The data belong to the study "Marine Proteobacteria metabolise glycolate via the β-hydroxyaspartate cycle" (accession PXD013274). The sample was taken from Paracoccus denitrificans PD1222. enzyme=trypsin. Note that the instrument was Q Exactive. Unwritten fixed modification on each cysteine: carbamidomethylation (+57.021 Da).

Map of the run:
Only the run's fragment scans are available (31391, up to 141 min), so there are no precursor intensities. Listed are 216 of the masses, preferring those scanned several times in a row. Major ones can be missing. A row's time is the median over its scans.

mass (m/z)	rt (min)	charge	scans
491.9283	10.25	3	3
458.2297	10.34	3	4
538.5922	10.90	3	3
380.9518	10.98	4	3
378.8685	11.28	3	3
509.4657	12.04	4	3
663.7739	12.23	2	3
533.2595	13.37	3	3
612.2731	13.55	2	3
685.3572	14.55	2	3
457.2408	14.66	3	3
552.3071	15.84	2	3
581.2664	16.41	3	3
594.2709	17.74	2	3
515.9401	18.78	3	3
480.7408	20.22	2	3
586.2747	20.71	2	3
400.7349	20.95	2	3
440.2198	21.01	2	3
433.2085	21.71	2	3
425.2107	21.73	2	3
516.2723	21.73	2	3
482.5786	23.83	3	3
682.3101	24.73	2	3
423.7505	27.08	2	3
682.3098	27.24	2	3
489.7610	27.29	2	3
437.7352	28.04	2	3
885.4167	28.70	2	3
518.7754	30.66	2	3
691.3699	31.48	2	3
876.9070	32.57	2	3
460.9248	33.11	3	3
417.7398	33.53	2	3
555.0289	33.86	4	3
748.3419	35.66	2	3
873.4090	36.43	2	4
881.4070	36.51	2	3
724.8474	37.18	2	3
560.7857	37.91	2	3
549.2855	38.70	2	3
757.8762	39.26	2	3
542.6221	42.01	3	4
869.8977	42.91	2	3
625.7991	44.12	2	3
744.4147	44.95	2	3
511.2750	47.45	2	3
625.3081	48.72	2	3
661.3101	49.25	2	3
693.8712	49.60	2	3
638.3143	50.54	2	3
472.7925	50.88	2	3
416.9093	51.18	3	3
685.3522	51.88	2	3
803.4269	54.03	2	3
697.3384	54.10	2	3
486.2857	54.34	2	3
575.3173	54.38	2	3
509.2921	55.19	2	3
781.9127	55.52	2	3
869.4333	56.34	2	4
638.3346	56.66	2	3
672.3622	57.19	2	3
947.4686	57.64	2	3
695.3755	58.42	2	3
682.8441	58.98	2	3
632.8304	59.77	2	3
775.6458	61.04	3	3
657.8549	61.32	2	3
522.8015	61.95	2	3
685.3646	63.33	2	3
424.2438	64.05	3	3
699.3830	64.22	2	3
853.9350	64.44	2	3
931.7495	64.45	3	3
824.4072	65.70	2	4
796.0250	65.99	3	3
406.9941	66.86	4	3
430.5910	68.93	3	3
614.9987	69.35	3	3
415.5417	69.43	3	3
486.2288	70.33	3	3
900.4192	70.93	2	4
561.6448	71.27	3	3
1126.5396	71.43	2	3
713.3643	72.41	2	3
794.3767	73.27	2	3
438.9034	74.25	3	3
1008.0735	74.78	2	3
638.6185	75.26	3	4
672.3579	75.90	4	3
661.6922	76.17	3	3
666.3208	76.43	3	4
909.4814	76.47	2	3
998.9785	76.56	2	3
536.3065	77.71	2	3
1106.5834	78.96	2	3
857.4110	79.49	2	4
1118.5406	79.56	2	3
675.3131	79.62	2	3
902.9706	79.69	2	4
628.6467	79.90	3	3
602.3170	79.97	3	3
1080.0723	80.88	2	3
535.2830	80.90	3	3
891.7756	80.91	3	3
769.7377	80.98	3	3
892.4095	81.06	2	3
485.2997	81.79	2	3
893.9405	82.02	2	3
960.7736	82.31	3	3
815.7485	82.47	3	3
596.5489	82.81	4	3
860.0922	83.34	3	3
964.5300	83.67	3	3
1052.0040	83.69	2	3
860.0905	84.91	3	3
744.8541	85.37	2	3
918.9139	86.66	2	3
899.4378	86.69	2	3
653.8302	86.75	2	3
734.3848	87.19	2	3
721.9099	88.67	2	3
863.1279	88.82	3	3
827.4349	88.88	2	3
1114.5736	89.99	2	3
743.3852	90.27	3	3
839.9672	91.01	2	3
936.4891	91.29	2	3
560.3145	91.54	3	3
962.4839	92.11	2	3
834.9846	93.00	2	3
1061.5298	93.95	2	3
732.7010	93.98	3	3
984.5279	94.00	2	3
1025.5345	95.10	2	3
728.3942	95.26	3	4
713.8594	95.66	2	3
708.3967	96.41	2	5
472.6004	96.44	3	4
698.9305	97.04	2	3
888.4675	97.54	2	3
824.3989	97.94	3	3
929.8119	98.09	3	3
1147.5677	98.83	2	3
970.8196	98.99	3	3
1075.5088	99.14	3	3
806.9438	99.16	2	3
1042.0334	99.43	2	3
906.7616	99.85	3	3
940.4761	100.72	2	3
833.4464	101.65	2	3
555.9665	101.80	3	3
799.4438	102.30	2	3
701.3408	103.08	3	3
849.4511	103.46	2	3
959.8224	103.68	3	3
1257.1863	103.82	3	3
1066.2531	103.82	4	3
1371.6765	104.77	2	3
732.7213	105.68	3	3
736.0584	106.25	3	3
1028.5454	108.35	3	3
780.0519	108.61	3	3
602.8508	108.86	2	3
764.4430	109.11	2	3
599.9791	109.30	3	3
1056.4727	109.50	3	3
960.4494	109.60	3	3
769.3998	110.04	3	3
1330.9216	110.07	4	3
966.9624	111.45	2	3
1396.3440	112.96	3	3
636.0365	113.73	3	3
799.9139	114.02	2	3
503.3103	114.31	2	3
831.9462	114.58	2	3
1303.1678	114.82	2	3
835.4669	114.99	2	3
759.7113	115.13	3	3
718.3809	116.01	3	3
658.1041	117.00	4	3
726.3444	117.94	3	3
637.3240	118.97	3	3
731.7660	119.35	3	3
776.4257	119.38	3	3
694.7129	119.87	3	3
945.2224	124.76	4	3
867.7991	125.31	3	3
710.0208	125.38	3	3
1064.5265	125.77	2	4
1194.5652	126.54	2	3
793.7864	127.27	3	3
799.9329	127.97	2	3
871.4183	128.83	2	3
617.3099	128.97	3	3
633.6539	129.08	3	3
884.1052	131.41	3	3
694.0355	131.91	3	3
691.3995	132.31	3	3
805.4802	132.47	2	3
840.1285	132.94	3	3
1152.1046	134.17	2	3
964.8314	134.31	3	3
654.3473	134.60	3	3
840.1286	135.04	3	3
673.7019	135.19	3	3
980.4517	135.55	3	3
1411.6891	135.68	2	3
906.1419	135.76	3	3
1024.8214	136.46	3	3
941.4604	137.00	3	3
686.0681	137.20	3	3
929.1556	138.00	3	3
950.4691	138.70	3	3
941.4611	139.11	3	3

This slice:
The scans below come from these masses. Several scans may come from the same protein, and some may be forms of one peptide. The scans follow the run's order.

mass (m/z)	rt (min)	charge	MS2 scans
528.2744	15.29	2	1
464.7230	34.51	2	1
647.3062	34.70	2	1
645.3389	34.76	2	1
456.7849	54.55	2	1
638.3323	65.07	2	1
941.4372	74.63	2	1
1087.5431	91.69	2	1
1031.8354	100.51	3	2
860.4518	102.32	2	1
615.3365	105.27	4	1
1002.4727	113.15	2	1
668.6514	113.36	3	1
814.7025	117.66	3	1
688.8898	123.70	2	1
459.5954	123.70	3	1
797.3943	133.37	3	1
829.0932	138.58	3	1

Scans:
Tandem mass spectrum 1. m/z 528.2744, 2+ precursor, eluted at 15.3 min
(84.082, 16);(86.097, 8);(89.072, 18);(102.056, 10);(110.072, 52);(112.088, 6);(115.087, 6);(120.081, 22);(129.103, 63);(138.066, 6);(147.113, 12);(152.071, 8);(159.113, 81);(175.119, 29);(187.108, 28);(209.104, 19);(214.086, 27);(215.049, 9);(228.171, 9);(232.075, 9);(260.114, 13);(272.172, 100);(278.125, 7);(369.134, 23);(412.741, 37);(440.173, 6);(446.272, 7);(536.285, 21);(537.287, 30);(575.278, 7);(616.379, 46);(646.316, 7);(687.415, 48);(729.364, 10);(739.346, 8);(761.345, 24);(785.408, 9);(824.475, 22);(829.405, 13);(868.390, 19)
Top candidate: ACHAGLATVR - almost certain
Labelled peaks: [(86.097, "imm. L/I"), (110.072, "imm. H"), (112.088, "imm. R-NH3"), (175.119, "y1"), (232.075, "b2"), (369.134, "b3"), (412.741, "y8++"), (440.173, "b4"), (446.272, "y4"), (616.379, "y6"), (687.415, "y7"), (824.475, "y8")]

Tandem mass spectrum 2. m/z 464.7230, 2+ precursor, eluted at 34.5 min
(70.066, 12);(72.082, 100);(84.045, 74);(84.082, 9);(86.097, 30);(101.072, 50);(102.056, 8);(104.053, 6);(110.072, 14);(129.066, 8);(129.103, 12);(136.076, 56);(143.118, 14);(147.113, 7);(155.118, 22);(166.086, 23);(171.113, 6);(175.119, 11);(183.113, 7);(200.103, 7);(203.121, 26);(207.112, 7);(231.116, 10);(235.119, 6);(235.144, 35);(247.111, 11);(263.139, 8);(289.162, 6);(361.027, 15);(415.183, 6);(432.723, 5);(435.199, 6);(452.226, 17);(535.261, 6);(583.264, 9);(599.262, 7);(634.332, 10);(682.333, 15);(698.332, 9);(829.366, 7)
Top candidate: VM(ox)VMYGGR - more likely than not / VMVM(ox)YGGR - less likely
Labelled peaks, assuming the first: [(72.082, "imm. V"), (104.053, "imm. M"), (136.076, "imm. Y"), (175.119, "y1"), (183.113, "b2-CH4SO"), (247.111, "b2"), (289.162, "y3"), (415.183, "y7++"), (432.723, "precursor-CH4SO++"), (435.199, "y4-NH3"), (452.226, "y4"), (583.264, "y5"), (682.333, "y6"), (829.366, "y7")]

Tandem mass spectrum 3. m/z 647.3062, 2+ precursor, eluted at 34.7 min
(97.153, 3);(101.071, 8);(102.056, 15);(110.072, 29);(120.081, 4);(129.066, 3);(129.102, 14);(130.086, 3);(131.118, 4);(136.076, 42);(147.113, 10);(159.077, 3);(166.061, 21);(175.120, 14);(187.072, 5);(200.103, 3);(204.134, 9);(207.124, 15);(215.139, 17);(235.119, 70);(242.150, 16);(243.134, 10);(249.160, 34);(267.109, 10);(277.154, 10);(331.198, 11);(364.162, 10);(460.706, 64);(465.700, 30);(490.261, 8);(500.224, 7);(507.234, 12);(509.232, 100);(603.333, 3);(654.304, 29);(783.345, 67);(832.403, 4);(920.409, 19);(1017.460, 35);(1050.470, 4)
Top candidate: LYPHEFSGGMR - almost certain
Labelled peaks: [(102.056, "imm. E"), (110.072, "imm. H"), (120.081, "imm. F"), (136.076, "imm. Y"), (175.120, "y1"), (207.124, "internal PH-CO"), (235.119, "internal PH"), (249.160, "a2"), (267.109, "internal HE"), (277.154, "b2"), (364.162, "internal PHE"), (460.706, "y8++"), (500.224, "y9-H2O++"), (507.234, "y5"), (509.232, "y9++"), (654.304, "y6"), (783.345, "y7"), (920.409, "y8"), (1017.460, "y9")]

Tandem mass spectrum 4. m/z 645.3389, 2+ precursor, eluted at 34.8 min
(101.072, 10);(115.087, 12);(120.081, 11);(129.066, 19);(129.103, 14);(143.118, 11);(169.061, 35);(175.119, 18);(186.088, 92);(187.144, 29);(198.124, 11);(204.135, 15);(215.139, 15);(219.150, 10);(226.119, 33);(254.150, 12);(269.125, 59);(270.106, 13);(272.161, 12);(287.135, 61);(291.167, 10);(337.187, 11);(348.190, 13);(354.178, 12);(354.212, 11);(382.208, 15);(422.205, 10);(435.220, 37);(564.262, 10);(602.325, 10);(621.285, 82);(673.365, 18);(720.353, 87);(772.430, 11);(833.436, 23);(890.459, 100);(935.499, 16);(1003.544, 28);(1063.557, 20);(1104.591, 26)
Top candidate: GQTLGIVGESGSGK - almost certain
Labelled peaks: [(101.072, "imm. Q"), (129.103, "y1-H2O"), (169.061, "b2-NH3"), (186.088, "b2"), (187.144, "internal TL-CO"), (204.135, "y2"), (215.139, "internal TL"), (254.150, "internal TLG-H2O"), (269.125, "b3-H2O"), (270.106, "b3-NH3"), (272.161, "internal TLG"), (287.135, "b3"), (291.167, "y3"), (348.190, "y4"), (382.208, "b4-H2O"), (435.220, "y5"), (564.262, "y6"), (621.285, "y7"), (720.353, "y8"), (833.436, "y9"), (890.459, "y10"), (1003.544, "y11"), (1104.591, "y12")]

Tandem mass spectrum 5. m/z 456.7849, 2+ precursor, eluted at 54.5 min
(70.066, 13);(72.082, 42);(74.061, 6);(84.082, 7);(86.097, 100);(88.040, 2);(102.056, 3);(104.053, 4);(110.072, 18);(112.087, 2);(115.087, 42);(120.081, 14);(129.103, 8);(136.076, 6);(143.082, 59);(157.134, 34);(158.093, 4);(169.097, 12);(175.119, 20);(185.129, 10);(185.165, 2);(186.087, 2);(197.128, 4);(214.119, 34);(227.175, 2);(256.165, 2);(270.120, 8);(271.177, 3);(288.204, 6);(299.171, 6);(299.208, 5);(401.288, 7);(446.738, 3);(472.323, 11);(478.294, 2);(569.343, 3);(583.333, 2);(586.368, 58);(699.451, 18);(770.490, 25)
Top candidate: AAAINALIR - almost certain
Labelled peaks: [(86.097, "imm. L/I"), (112.087, "imm. R-NH3"), (115.087, "a2"), (143.082, "b2"), (157.134, "internal AI-CO"), (158.093, "y1-NH3"), (175.119, "y1"), (185.129, "internal AI"), (186.087, "internal NA"), (214.119, "b3"), (227.175, "internal LI"), (256.165, "internal AAI"), (271.177, "y2-NH3"), (288.204, "y2"), (299.171, "internal AIN"), (401.288, "y3"), (472.323, "y4"), (569.343, "y5-NH3"), (586.368, "y5"), (699.451, "y6"), (770.490, "y7")]

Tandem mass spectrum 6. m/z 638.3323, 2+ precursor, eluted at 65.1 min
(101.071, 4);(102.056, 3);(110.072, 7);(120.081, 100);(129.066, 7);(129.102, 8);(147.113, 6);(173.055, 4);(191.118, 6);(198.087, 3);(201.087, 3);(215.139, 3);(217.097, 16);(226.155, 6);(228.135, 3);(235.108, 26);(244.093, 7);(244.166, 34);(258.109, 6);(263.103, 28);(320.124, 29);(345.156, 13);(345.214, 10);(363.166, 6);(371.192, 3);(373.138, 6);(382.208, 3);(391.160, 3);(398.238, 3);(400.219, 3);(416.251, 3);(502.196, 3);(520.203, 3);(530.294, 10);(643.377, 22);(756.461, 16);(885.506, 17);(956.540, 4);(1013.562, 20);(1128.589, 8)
Top candidate: FDGAEILNATPK - almost certain
Labelled peaks: [(101.071, "internal GA-CO"), (102.056, "imm. E"), (120.081, "imm. F"), (129.066, "internal GA"), (129.102, "y1-H2O"), (147.113, "y1"), (173.055, "internal DG"), (201.087, "internal AE"), (226.155, "y2-H2O"), (228.135, "internal LN"), (235.108, "a2"), (244.093, "internal DGA"), (244.166, "y2"), (258.109, "internal GAE"), (263.103, "b2"), (320.124, "b3"), (345.214, "y3"), (363.166, "a4"), (371.192, "internal GAEI"), (373.138, "internal DGAE"), (391.160, "b4"), (398.238, "y4-H2O"), (400.219, "internal LNAT"), (416.251, "y4"), (502.196, "b5-H2O"), (520.203, "b5"), (530.294, "y5"), (643.377, "y6"), (756.461, "y7"), (885.506, "y8"), (956.540, "y9"), (1013.562, "y10"), (1128.589, "y11")]

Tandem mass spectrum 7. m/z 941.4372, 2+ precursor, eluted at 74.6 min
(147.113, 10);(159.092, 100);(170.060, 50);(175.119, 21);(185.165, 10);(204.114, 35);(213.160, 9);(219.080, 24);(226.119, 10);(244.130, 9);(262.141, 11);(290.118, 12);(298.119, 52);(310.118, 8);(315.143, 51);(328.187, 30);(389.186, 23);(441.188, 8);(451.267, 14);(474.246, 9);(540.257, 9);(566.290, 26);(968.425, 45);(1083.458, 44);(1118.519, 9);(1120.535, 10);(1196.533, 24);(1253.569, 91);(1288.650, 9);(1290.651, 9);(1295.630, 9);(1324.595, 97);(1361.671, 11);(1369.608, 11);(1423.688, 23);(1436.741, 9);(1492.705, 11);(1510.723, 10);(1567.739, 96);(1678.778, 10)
Top candidate: WQGSVAGLDSAEDDYLR - almost certain
Labelled peaks: [(159.092, "imm. W"), (175.119, "y1"), (226.119, "internal GSV-H2O"), (244.130, "internal GSV"), (298.119, "b2-NH3"), (315.143, "b2"), (441.188, "b4-H2O"), (451.267, "y3"), (540.257, "b5-H2O"), (566.290, "y4"), (968.425, "y8"), (1083.458, "y9"), (1196.533, "y10"), (1253.569, "y11"), (1324.595, "y12"), (1423.688, "y13"), (1492.705, "y14-H2O"), (1510.723, "y14"), (1567.739, "y15"), (1678.778, "y16-NH3")]

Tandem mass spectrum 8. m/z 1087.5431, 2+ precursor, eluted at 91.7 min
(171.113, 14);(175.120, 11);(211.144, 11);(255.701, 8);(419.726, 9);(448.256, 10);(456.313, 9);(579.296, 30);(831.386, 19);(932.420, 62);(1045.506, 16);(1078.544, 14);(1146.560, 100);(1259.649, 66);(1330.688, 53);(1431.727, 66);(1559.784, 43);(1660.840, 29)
Top candidate: GIVDETGATAITITHDMSSVR - almost certain
Labelled peaks: [(171.113, "b2"), (175.120, "y1"), (448.256, "y4"), (579.296, "y5"), (831.386, "y7"), (932.420, "y8"), (1045.506, "y9"), (1078.544, "precursor-H2O++"), (1146.560, "y10"), (1259.649, "y11"), (1330.688, "y12"), (1431.727, "y13"), (1559.784, "y15"), (1660.840, "y16")]

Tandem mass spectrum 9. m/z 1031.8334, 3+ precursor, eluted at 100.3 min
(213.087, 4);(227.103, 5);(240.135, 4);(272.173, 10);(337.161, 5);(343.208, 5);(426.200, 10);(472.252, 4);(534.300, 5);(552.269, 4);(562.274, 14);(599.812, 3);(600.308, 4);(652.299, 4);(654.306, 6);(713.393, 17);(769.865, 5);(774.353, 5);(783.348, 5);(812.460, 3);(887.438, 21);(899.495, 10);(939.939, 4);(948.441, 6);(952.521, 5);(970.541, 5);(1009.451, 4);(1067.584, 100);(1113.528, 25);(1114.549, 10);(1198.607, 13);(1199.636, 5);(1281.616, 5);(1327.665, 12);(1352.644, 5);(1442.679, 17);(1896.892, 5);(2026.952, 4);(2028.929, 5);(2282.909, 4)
Top candidate: AGHAPQPDLPEPAAADLDEMPASVLQEARP - almost certain
Labelled peaks: [(213.087, "internal PD"), (227.103, "internal PE"), (240.135, "internal PAA"), (272.173, "y2"), (337.161, "b4"), (343.208, "y3"), (426.200, "internal PAAAD"), (472.252, "y4"), (534.300, "y10++"), (552.269, "internal PDLPE"), (562.274, "b6"), (599.812, "y11++"), (600.308, "y5"), (713.393, "y6"), (769.865, "b16++"), (774.353, "b8"), (812.460, "y7"), (887.438, "b9"), (899.495, "y8"), (939.939, "b19-NH3++"), (948.441, "b19++"), (952.521, "y9-H2O"), (970.541, "y9"), (1067.584, "y10"), (1113.528, "b11"), (1198.607, "y11"), (1281.616, "b13"), (1327.665, "y12"), (1352.644, "b14"), (1442.679, "y13")]

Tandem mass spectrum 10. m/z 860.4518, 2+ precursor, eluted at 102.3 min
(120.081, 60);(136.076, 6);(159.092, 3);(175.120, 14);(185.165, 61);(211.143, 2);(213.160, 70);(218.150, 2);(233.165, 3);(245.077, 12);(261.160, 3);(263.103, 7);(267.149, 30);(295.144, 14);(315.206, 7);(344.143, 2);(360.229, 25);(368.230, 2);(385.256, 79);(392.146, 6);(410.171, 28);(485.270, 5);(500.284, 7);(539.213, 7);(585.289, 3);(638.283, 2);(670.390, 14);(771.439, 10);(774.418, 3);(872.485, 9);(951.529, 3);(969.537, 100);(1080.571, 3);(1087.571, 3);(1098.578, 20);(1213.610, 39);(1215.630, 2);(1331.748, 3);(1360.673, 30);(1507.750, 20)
Top candidate: VIFFDEPTTGLDPIR - almost certain
Labelled peaks: [(120.081, "imm. F"), (175.120, "y1"), (185.165, "a2"), (211.143, "internal PI"), (213.160, "b2"), (233.165, "internal IF-CO"), (245.077, "internal DE"), (261.160, "internal IF"), (263.103, "internal FD"), (267.149, "internal FF-CO"), (295.144, "internal FF"), (360.229, "b3"), (368.230, "y3-NH3"), (385.256, "y3"), (392.146, "internal FDE"), (410.171, "internal FFD"), (485.270, "y9++"), (500.284, "y4"), (539.213, "internal FFDE"), (585.289, "internal PTTGLD"), (670.390, "y6"), (771.439, "y7"), (872.485, "y8"), (951.529, "y9-H2O"), (969.537, "y9"), (1080.571, "y10-H2O"), (1098.578, "y10"), (1213.610, "y11"), (1360.673, "y12"), (1507.750, "y13")]

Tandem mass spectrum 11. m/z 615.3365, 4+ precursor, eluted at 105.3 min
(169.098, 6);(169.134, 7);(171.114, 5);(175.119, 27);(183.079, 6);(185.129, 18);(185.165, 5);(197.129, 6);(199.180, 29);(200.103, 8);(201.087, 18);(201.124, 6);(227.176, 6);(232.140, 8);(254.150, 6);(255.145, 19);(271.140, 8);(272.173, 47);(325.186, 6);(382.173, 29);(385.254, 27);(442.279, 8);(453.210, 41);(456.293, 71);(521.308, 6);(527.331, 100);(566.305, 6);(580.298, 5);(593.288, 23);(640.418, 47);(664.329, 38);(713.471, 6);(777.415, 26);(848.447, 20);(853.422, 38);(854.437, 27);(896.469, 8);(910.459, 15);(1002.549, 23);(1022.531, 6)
Top candidate: APVGPVFADPAHPYTQGLLAAIPR - almost certain
Labelled peaks: [(169.098, "b2"), (169.134, "internal PV-CO"), (171.114, "internal GL"), (175.119, "y1"), (185.129, "internal LA"), (197.129, "internal PV"), (199.180, "internal LL-CO"), (227.176, "internal LL"), (254.150, "internal PVG"), (255.145, "y2-NH3"), (272.173, "y2"), (325.186, "b4"), (385.254, "y3"), (456.293, "y4"), (521.308, "b6"), (527.331, "y5"), (580.298, "b12++"), (640.418, "y6"), (853.422, "b17++"), (854.437, "b9"), (1022.531, "b11")]

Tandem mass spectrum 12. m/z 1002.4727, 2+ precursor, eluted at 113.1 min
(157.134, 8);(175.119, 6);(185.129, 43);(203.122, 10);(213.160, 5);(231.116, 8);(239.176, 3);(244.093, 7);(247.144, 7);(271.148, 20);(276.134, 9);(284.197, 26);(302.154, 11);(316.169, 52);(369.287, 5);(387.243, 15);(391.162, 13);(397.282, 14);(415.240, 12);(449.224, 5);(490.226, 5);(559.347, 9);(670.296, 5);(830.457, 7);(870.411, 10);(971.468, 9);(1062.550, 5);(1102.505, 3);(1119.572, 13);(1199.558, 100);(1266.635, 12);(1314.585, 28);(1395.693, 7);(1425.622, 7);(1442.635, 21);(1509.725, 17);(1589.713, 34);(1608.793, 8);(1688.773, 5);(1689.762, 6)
Top candidate: IAMVFQDPMTSLNSYMR - almost certain
Labelled peaks: [(157.134, "a2"), (175.119, "y1"), (185.129, "b2"), (203.122, "internal MV-CO"), (231.116, "internal MV"), (244.093, "internal QD"), (247.144, "internal VF"), (276.134, "internal FQ"), (302.154, "internal AMV"), (316.169, "b3"), (387.243, "a4"), (391.162, "internal FQD"), (415.240, "b4"), (449.224, "internal AMVF"), (670.296, "y5"), (870.411, "y7"), (971.468, "y8"), (1102.505, "y9"), (1199.558, "y10"), (1314.585, "y11"), (1425.622, "y12-NH3"), (1442.635, "y12"), (1589.713, "y13"), (1688.773, "y14"), (1689.762, "y14 M+1")]
Probable co-eluting peptide: LAVLVNEFGTMGVDGEILK, charge 2, m/z 1003.04; its peaks: b3 284.197, b4 397.282, y5 559.347, y10 1062.550, y11 1119.572, y12 1266.635, y13 1395.693, y14 1509.725, y15 1608.793

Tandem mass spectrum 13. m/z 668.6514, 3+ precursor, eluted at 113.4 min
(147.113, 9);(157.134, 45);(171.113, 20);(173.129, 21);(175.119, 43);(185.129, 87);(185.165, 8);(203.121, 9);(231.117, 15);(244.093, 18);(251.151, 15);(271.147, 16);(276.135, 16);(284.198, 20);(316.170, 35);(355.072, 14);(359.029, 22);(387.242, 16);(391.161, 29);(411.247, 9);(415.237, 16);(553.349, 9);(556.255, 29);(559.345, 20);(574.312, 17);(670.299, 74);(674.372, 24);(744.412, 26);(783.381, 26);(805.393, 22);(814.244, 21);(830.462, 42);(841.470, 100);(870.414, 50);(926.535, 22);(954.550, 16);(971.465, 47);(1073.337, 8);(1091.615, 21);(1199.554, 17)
The same neutral mass as scan 12, in a different charge state and at about the same time. The peaks in common include scan 12's b2, b3, b4, y1, y5, y7, y8 and y10.
Top candidate: IAMVFQDPMTSLNSYMR - almost certain
Labelled peaks: [(157.134, "a2"), (175.119, "y1"), (185.129, "b2"), (203.121, "internal MV-CO"), (231.117, "internal MV"), (244.093, "internal QD"), (276.135, "internal FQ"), (316.170, "b3"), (387.242, "a4"), (391.161, "internal FQD"), (415.237, "b4"), (556.255, "y4"), (670.299, "y5"), (783.381, "y6"), (805.393, "b7"), (870.414, "y7"), (971.465, "y8"), (1199.554, "y10")]
Probable co-eluting peptide: LAVLVNEFGTMGVDGEILK, charge 3, m/z 669.03; its peaks: y1 147.113, b3 284.198, y5 559.345, y6 674.372, y8 830.462

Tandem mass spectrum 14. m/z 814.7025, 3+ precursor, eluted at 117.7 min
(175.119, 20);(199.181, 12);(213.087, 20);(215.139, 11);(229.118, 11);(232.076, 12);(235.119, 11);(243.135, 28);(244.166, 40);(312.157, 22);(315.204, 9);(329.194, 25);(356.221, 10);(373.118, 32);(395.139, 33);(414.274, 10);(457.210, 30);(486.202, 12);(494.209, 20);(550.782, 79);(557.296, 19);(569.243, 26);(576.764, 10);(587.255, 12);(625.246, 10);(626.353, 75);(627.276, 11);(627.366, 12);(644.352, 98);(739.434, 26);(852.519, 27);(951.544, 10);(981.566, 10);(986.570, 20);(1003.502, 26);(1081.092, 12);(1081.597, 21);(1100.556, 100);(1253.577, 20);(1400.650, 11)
Top candidate: CAYVMPVCETMPPFDPFAPGR - highly likely
Labelled peaks: [(175.119, "y1"), (213.087, "internal DP"), (232.076, "b2"), (329.194, "y3"), (395.139, "b3"), (457.210, "internal PPFD"), (486.202, "internal PVCE"), (494.209, "b4"), (550.782, "y10++"), (587.255, "internal PVCET"), (625.246, "b5"), (644.352, "y6"), (1003.502, "y9"), (1100.556, "y10")]

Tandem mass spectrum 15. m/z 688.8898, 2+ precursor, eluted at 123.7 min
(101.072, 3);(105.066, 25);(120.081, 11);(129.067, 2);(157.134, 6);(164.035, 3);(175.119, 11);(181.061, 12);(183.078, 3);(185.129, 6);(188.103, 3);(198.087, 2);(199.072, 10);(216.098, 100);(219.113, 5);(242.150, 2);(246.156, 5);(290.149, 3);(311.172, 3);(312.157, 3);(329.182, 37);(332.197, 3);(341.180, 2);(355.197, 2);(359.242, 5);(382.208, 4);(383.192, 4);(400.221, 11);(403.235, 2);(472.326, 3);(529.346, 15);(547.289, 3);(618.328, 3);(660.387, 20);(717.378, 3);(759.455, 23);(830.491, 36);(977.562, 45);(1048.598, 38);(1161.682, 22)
Top candidate: SQLAFAVMGLLAR - almost certain
Labelled peaks: [(101.072, "imm. Q"), (120.081, "imm. F"), (157.134, "internal LA-CO"), (175.119, "y1"), (185.129, "internal LA"), (188.103, "a2"), (198.087, "b2-H2O"), (199.072, "b2-NH3"), (216.098, "b2"), (219.113, "internal AF"), (242.150, "internal QL"), (246.156, "y2"), (290.149, "internal AFA"), (311.172, "b3-H2O"), (312.157, "b3-NH3"), (329.182, "b3"), (332.197, "internal LAF"), (359.242, "y3"), (382.208, "b4-H2O"), (383.192, "b4-NH3"), (400.221, "b4"), (403.235, "internal LAFA"), (472.326, "y4"), (529.346, "y5"), (547.289, "b5"), (618.328, "b6"), (660.387, "y6"), (759.455, "y7"), (830.491, "y8"), (977.562, "y9"), (1048.598, "y10"), (1161.682, "y11")]

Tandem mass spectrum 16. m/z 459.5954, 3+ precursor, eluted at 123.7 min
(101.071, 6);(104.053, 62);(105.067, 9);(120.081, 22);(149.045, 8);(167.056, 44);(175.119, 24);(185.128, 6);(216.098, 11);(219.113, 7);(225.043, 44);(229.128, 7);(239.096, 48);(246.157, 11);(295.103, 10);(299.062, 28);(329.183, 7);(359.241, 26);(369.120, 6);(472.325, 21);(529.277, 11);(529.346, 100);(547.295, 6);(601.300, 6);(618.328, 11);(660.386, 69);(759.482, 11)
Same neutral mass as scan 15, in a different charge state and at about the same time. The peaks in common include that scan's b3, b6, y1, y2, y3, y4, y5 and y6.
Top candidate: SQLAFAVMGLLAR - almost certain
Labelled peaks: [(101.071, "imm. Q"), (104.053, "imm. M"), (120.081, "imm. F"), (175.119, "y1"), (185.128, "internal LA"), (216.098, "b2"), (219.113, "internal AF"), (229.128, "y2-NH3"), (246.157, "y2"), (329.183, "b3"), (359.241, "y3"), (472.325, "y4"), (529.277, "b5-H2O"), (529.346, "y5"), (601.300, "b6-NH3"), (618.328, "b6"), (660.386, "y6")]

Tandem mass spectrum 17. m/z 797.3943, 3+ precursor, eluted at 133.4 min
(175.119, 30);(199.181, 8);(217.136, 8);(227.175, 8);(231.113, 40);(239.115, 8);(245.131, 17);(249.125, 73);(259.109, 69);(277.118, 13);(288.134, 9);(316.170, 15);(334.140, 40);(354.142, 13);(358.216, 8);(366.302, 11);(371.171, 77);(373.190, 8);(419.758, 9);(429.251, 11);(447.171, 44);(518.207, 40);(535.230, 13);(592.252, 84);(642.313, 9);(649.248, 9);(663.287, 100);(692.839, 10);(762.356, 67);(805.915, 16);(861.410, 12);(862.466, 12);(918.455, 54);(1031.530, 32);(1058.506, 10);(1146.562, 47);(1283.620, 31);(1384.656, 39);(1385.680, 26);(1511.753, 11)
Top candidate: EFGMAMILITHDLGVVAGACER - almost certain
Labelled peaks: [(175.119, "y1"), (199.181, "internal IL-CO"), (217.136, "internal MI-CO"), (227.175, "internal IL"), (239.115, "internal TH"), (245.131, "internal MI"), (249.125, "a2"), (259.109, "b2-H2O"), (277.118, "b2"), (316.170, "internal AMI"), (334.140, "b3"), (354.142, "internal THD"), (358.216, "internal MIL"), (429.251, "internal AMIL"), (447.171, "b4-H2O"), (518.207, "b5-H2O"), (535.230, "y4"), (592.252, "y5"), (642.313, "y12++"), (649.248, "b6-H2O"), (663.287, "y6"), (692.839, "y13++"), (762.356, "y7"), (805.915, "y15++"), (862.466, "y16++"), (918.455, "y9"), (1031.530, "y10"), (1146.562, "y11"), (1283.620, "y12"), (1384.656, "y13"), (1511.753, "b14-H2O")]

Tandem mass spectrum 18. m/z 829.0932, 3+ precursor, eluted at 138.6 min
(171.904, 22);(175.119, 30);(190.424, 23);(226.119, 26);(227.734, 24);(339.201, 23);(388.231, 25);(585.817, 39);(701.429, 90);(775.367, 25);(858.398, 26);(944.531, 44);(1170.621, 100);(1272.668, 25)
Top candidate: GPGFWVMTPLQTPEGWTVLVNR - highly likely
Labelled peaks: [(175.119, "y1"), (339.201, "internal PLQ"), (388.231, "y3"), (585.817, "y10++"), (701.429, "y6"), (775.367, "b7"), (858.398, "b8-H2O"), (944.531, "y8"), (1170.621, "y10")]

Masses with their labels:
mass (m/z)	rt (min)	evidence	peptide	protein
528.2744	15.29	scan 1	ACHAGLATVR	Oligopeptide/dipeptide ABC transporter, ATPase subunit (A1B1N6)
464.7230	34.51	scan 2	VM(ox)VMYGGR (site uncertain)	Oligopeptide/dipeptide ABC transporter, ATPase subunit (A1B1N6)
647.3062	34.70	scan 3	LYPHEFSGGMR	Oligopeptide/dipeptide ABC transporter, ATPase subunit (A1B1N6)
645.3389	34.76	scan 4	GQTLGIVGESGSGK	Oligopeptide/dipeptide ABC transporter, ATPase subunit (A1B1N6)
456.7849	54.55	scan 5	AAAINALIR	ABC transporter related protein (A1B8B4)
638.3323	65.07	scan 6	FDGAEILNATPK	Oligopeptide/dipeptide ABC transporter, ATPase subunit (A1B1N6)
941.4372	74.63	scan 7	WQGSVAGLDSAEDDYLR	ABC transporter related protein (A1B8B4)
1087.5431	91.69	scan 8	GIVDETGATAITITHDMSSVR	ABC transporter related protein (A1B8B4)
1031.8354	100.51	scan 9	AGHAPQPDLPEPAAADLDEMPASVLQEARP	Oligopeptide/dipeptide ABC transporter, ATPase subunit (A1B1N6)
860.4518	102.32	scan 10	VIFFDEPTTGLDPIR	ABC transporter related protein (A1B8B4)
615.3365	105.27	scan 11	APVGPVFADPAHPYTQGLLAAIPR	Oligopeptide/dipeptide ABC transporter, ATPase subunit (A1B1N6)
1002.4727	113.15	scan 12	IAMVFQDPMTSLNSYMR	Oligopeptide/dipeptide ABC transporter, ATPase subunit (A1B1N6)
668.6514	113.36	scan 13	IAMVFQDPMTSLNSYMR	Oligopeptide/dipeptide ABC transporter, ATPase subunit (A1B1N6)
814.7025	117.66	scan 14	CAYVMPVCETMPPFDPFAPGR	Oligopeptide/dipeptide ABC transporter, ATPase subunit (A1B1N6)
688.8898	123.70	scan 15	SQLAFAVMGLLAR	Oligopeptide/dipeptide ABC transporter, ATPase subunit (A1B1N6)
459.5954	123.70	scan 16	SQLAFAVMGLLAR	Oligopeptide/dipeptide ABC transporter, ATPase subunit (A1B1N6)
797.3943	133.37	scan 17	EFGMAMILITHDLGVVAGACER	Oligopeptide/dipeptide ABC transporter, ATPase subunit (A1B1N6)
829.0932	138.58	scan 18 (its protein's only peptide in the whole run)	GPGFWVMTPLQTPEGWTVLVNR	SURF1-like protein (A1BCC0) (rests on one peptide)

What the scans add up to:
- Scans 1, 2, 3, 4, 6, 9, 11, 12, 13, 14, 15, 16 and 17: 11 peptides of Oligopeptide/dipeptide ABC transporter, ATPase subunit (Pden_1325, A1B1N6). These scans cover residues 33-59, 69-80, 90-106, 148-158, 201-230, 235-258, 289-309 and 312-351 of its 351 residues.
- Scans 5, 7, 8 and 10: 4 peptides of ABC transporter related protein (Pden_3691, A1B8B4). These scans cover residues 153-197 and 213-229 of its 245 residues.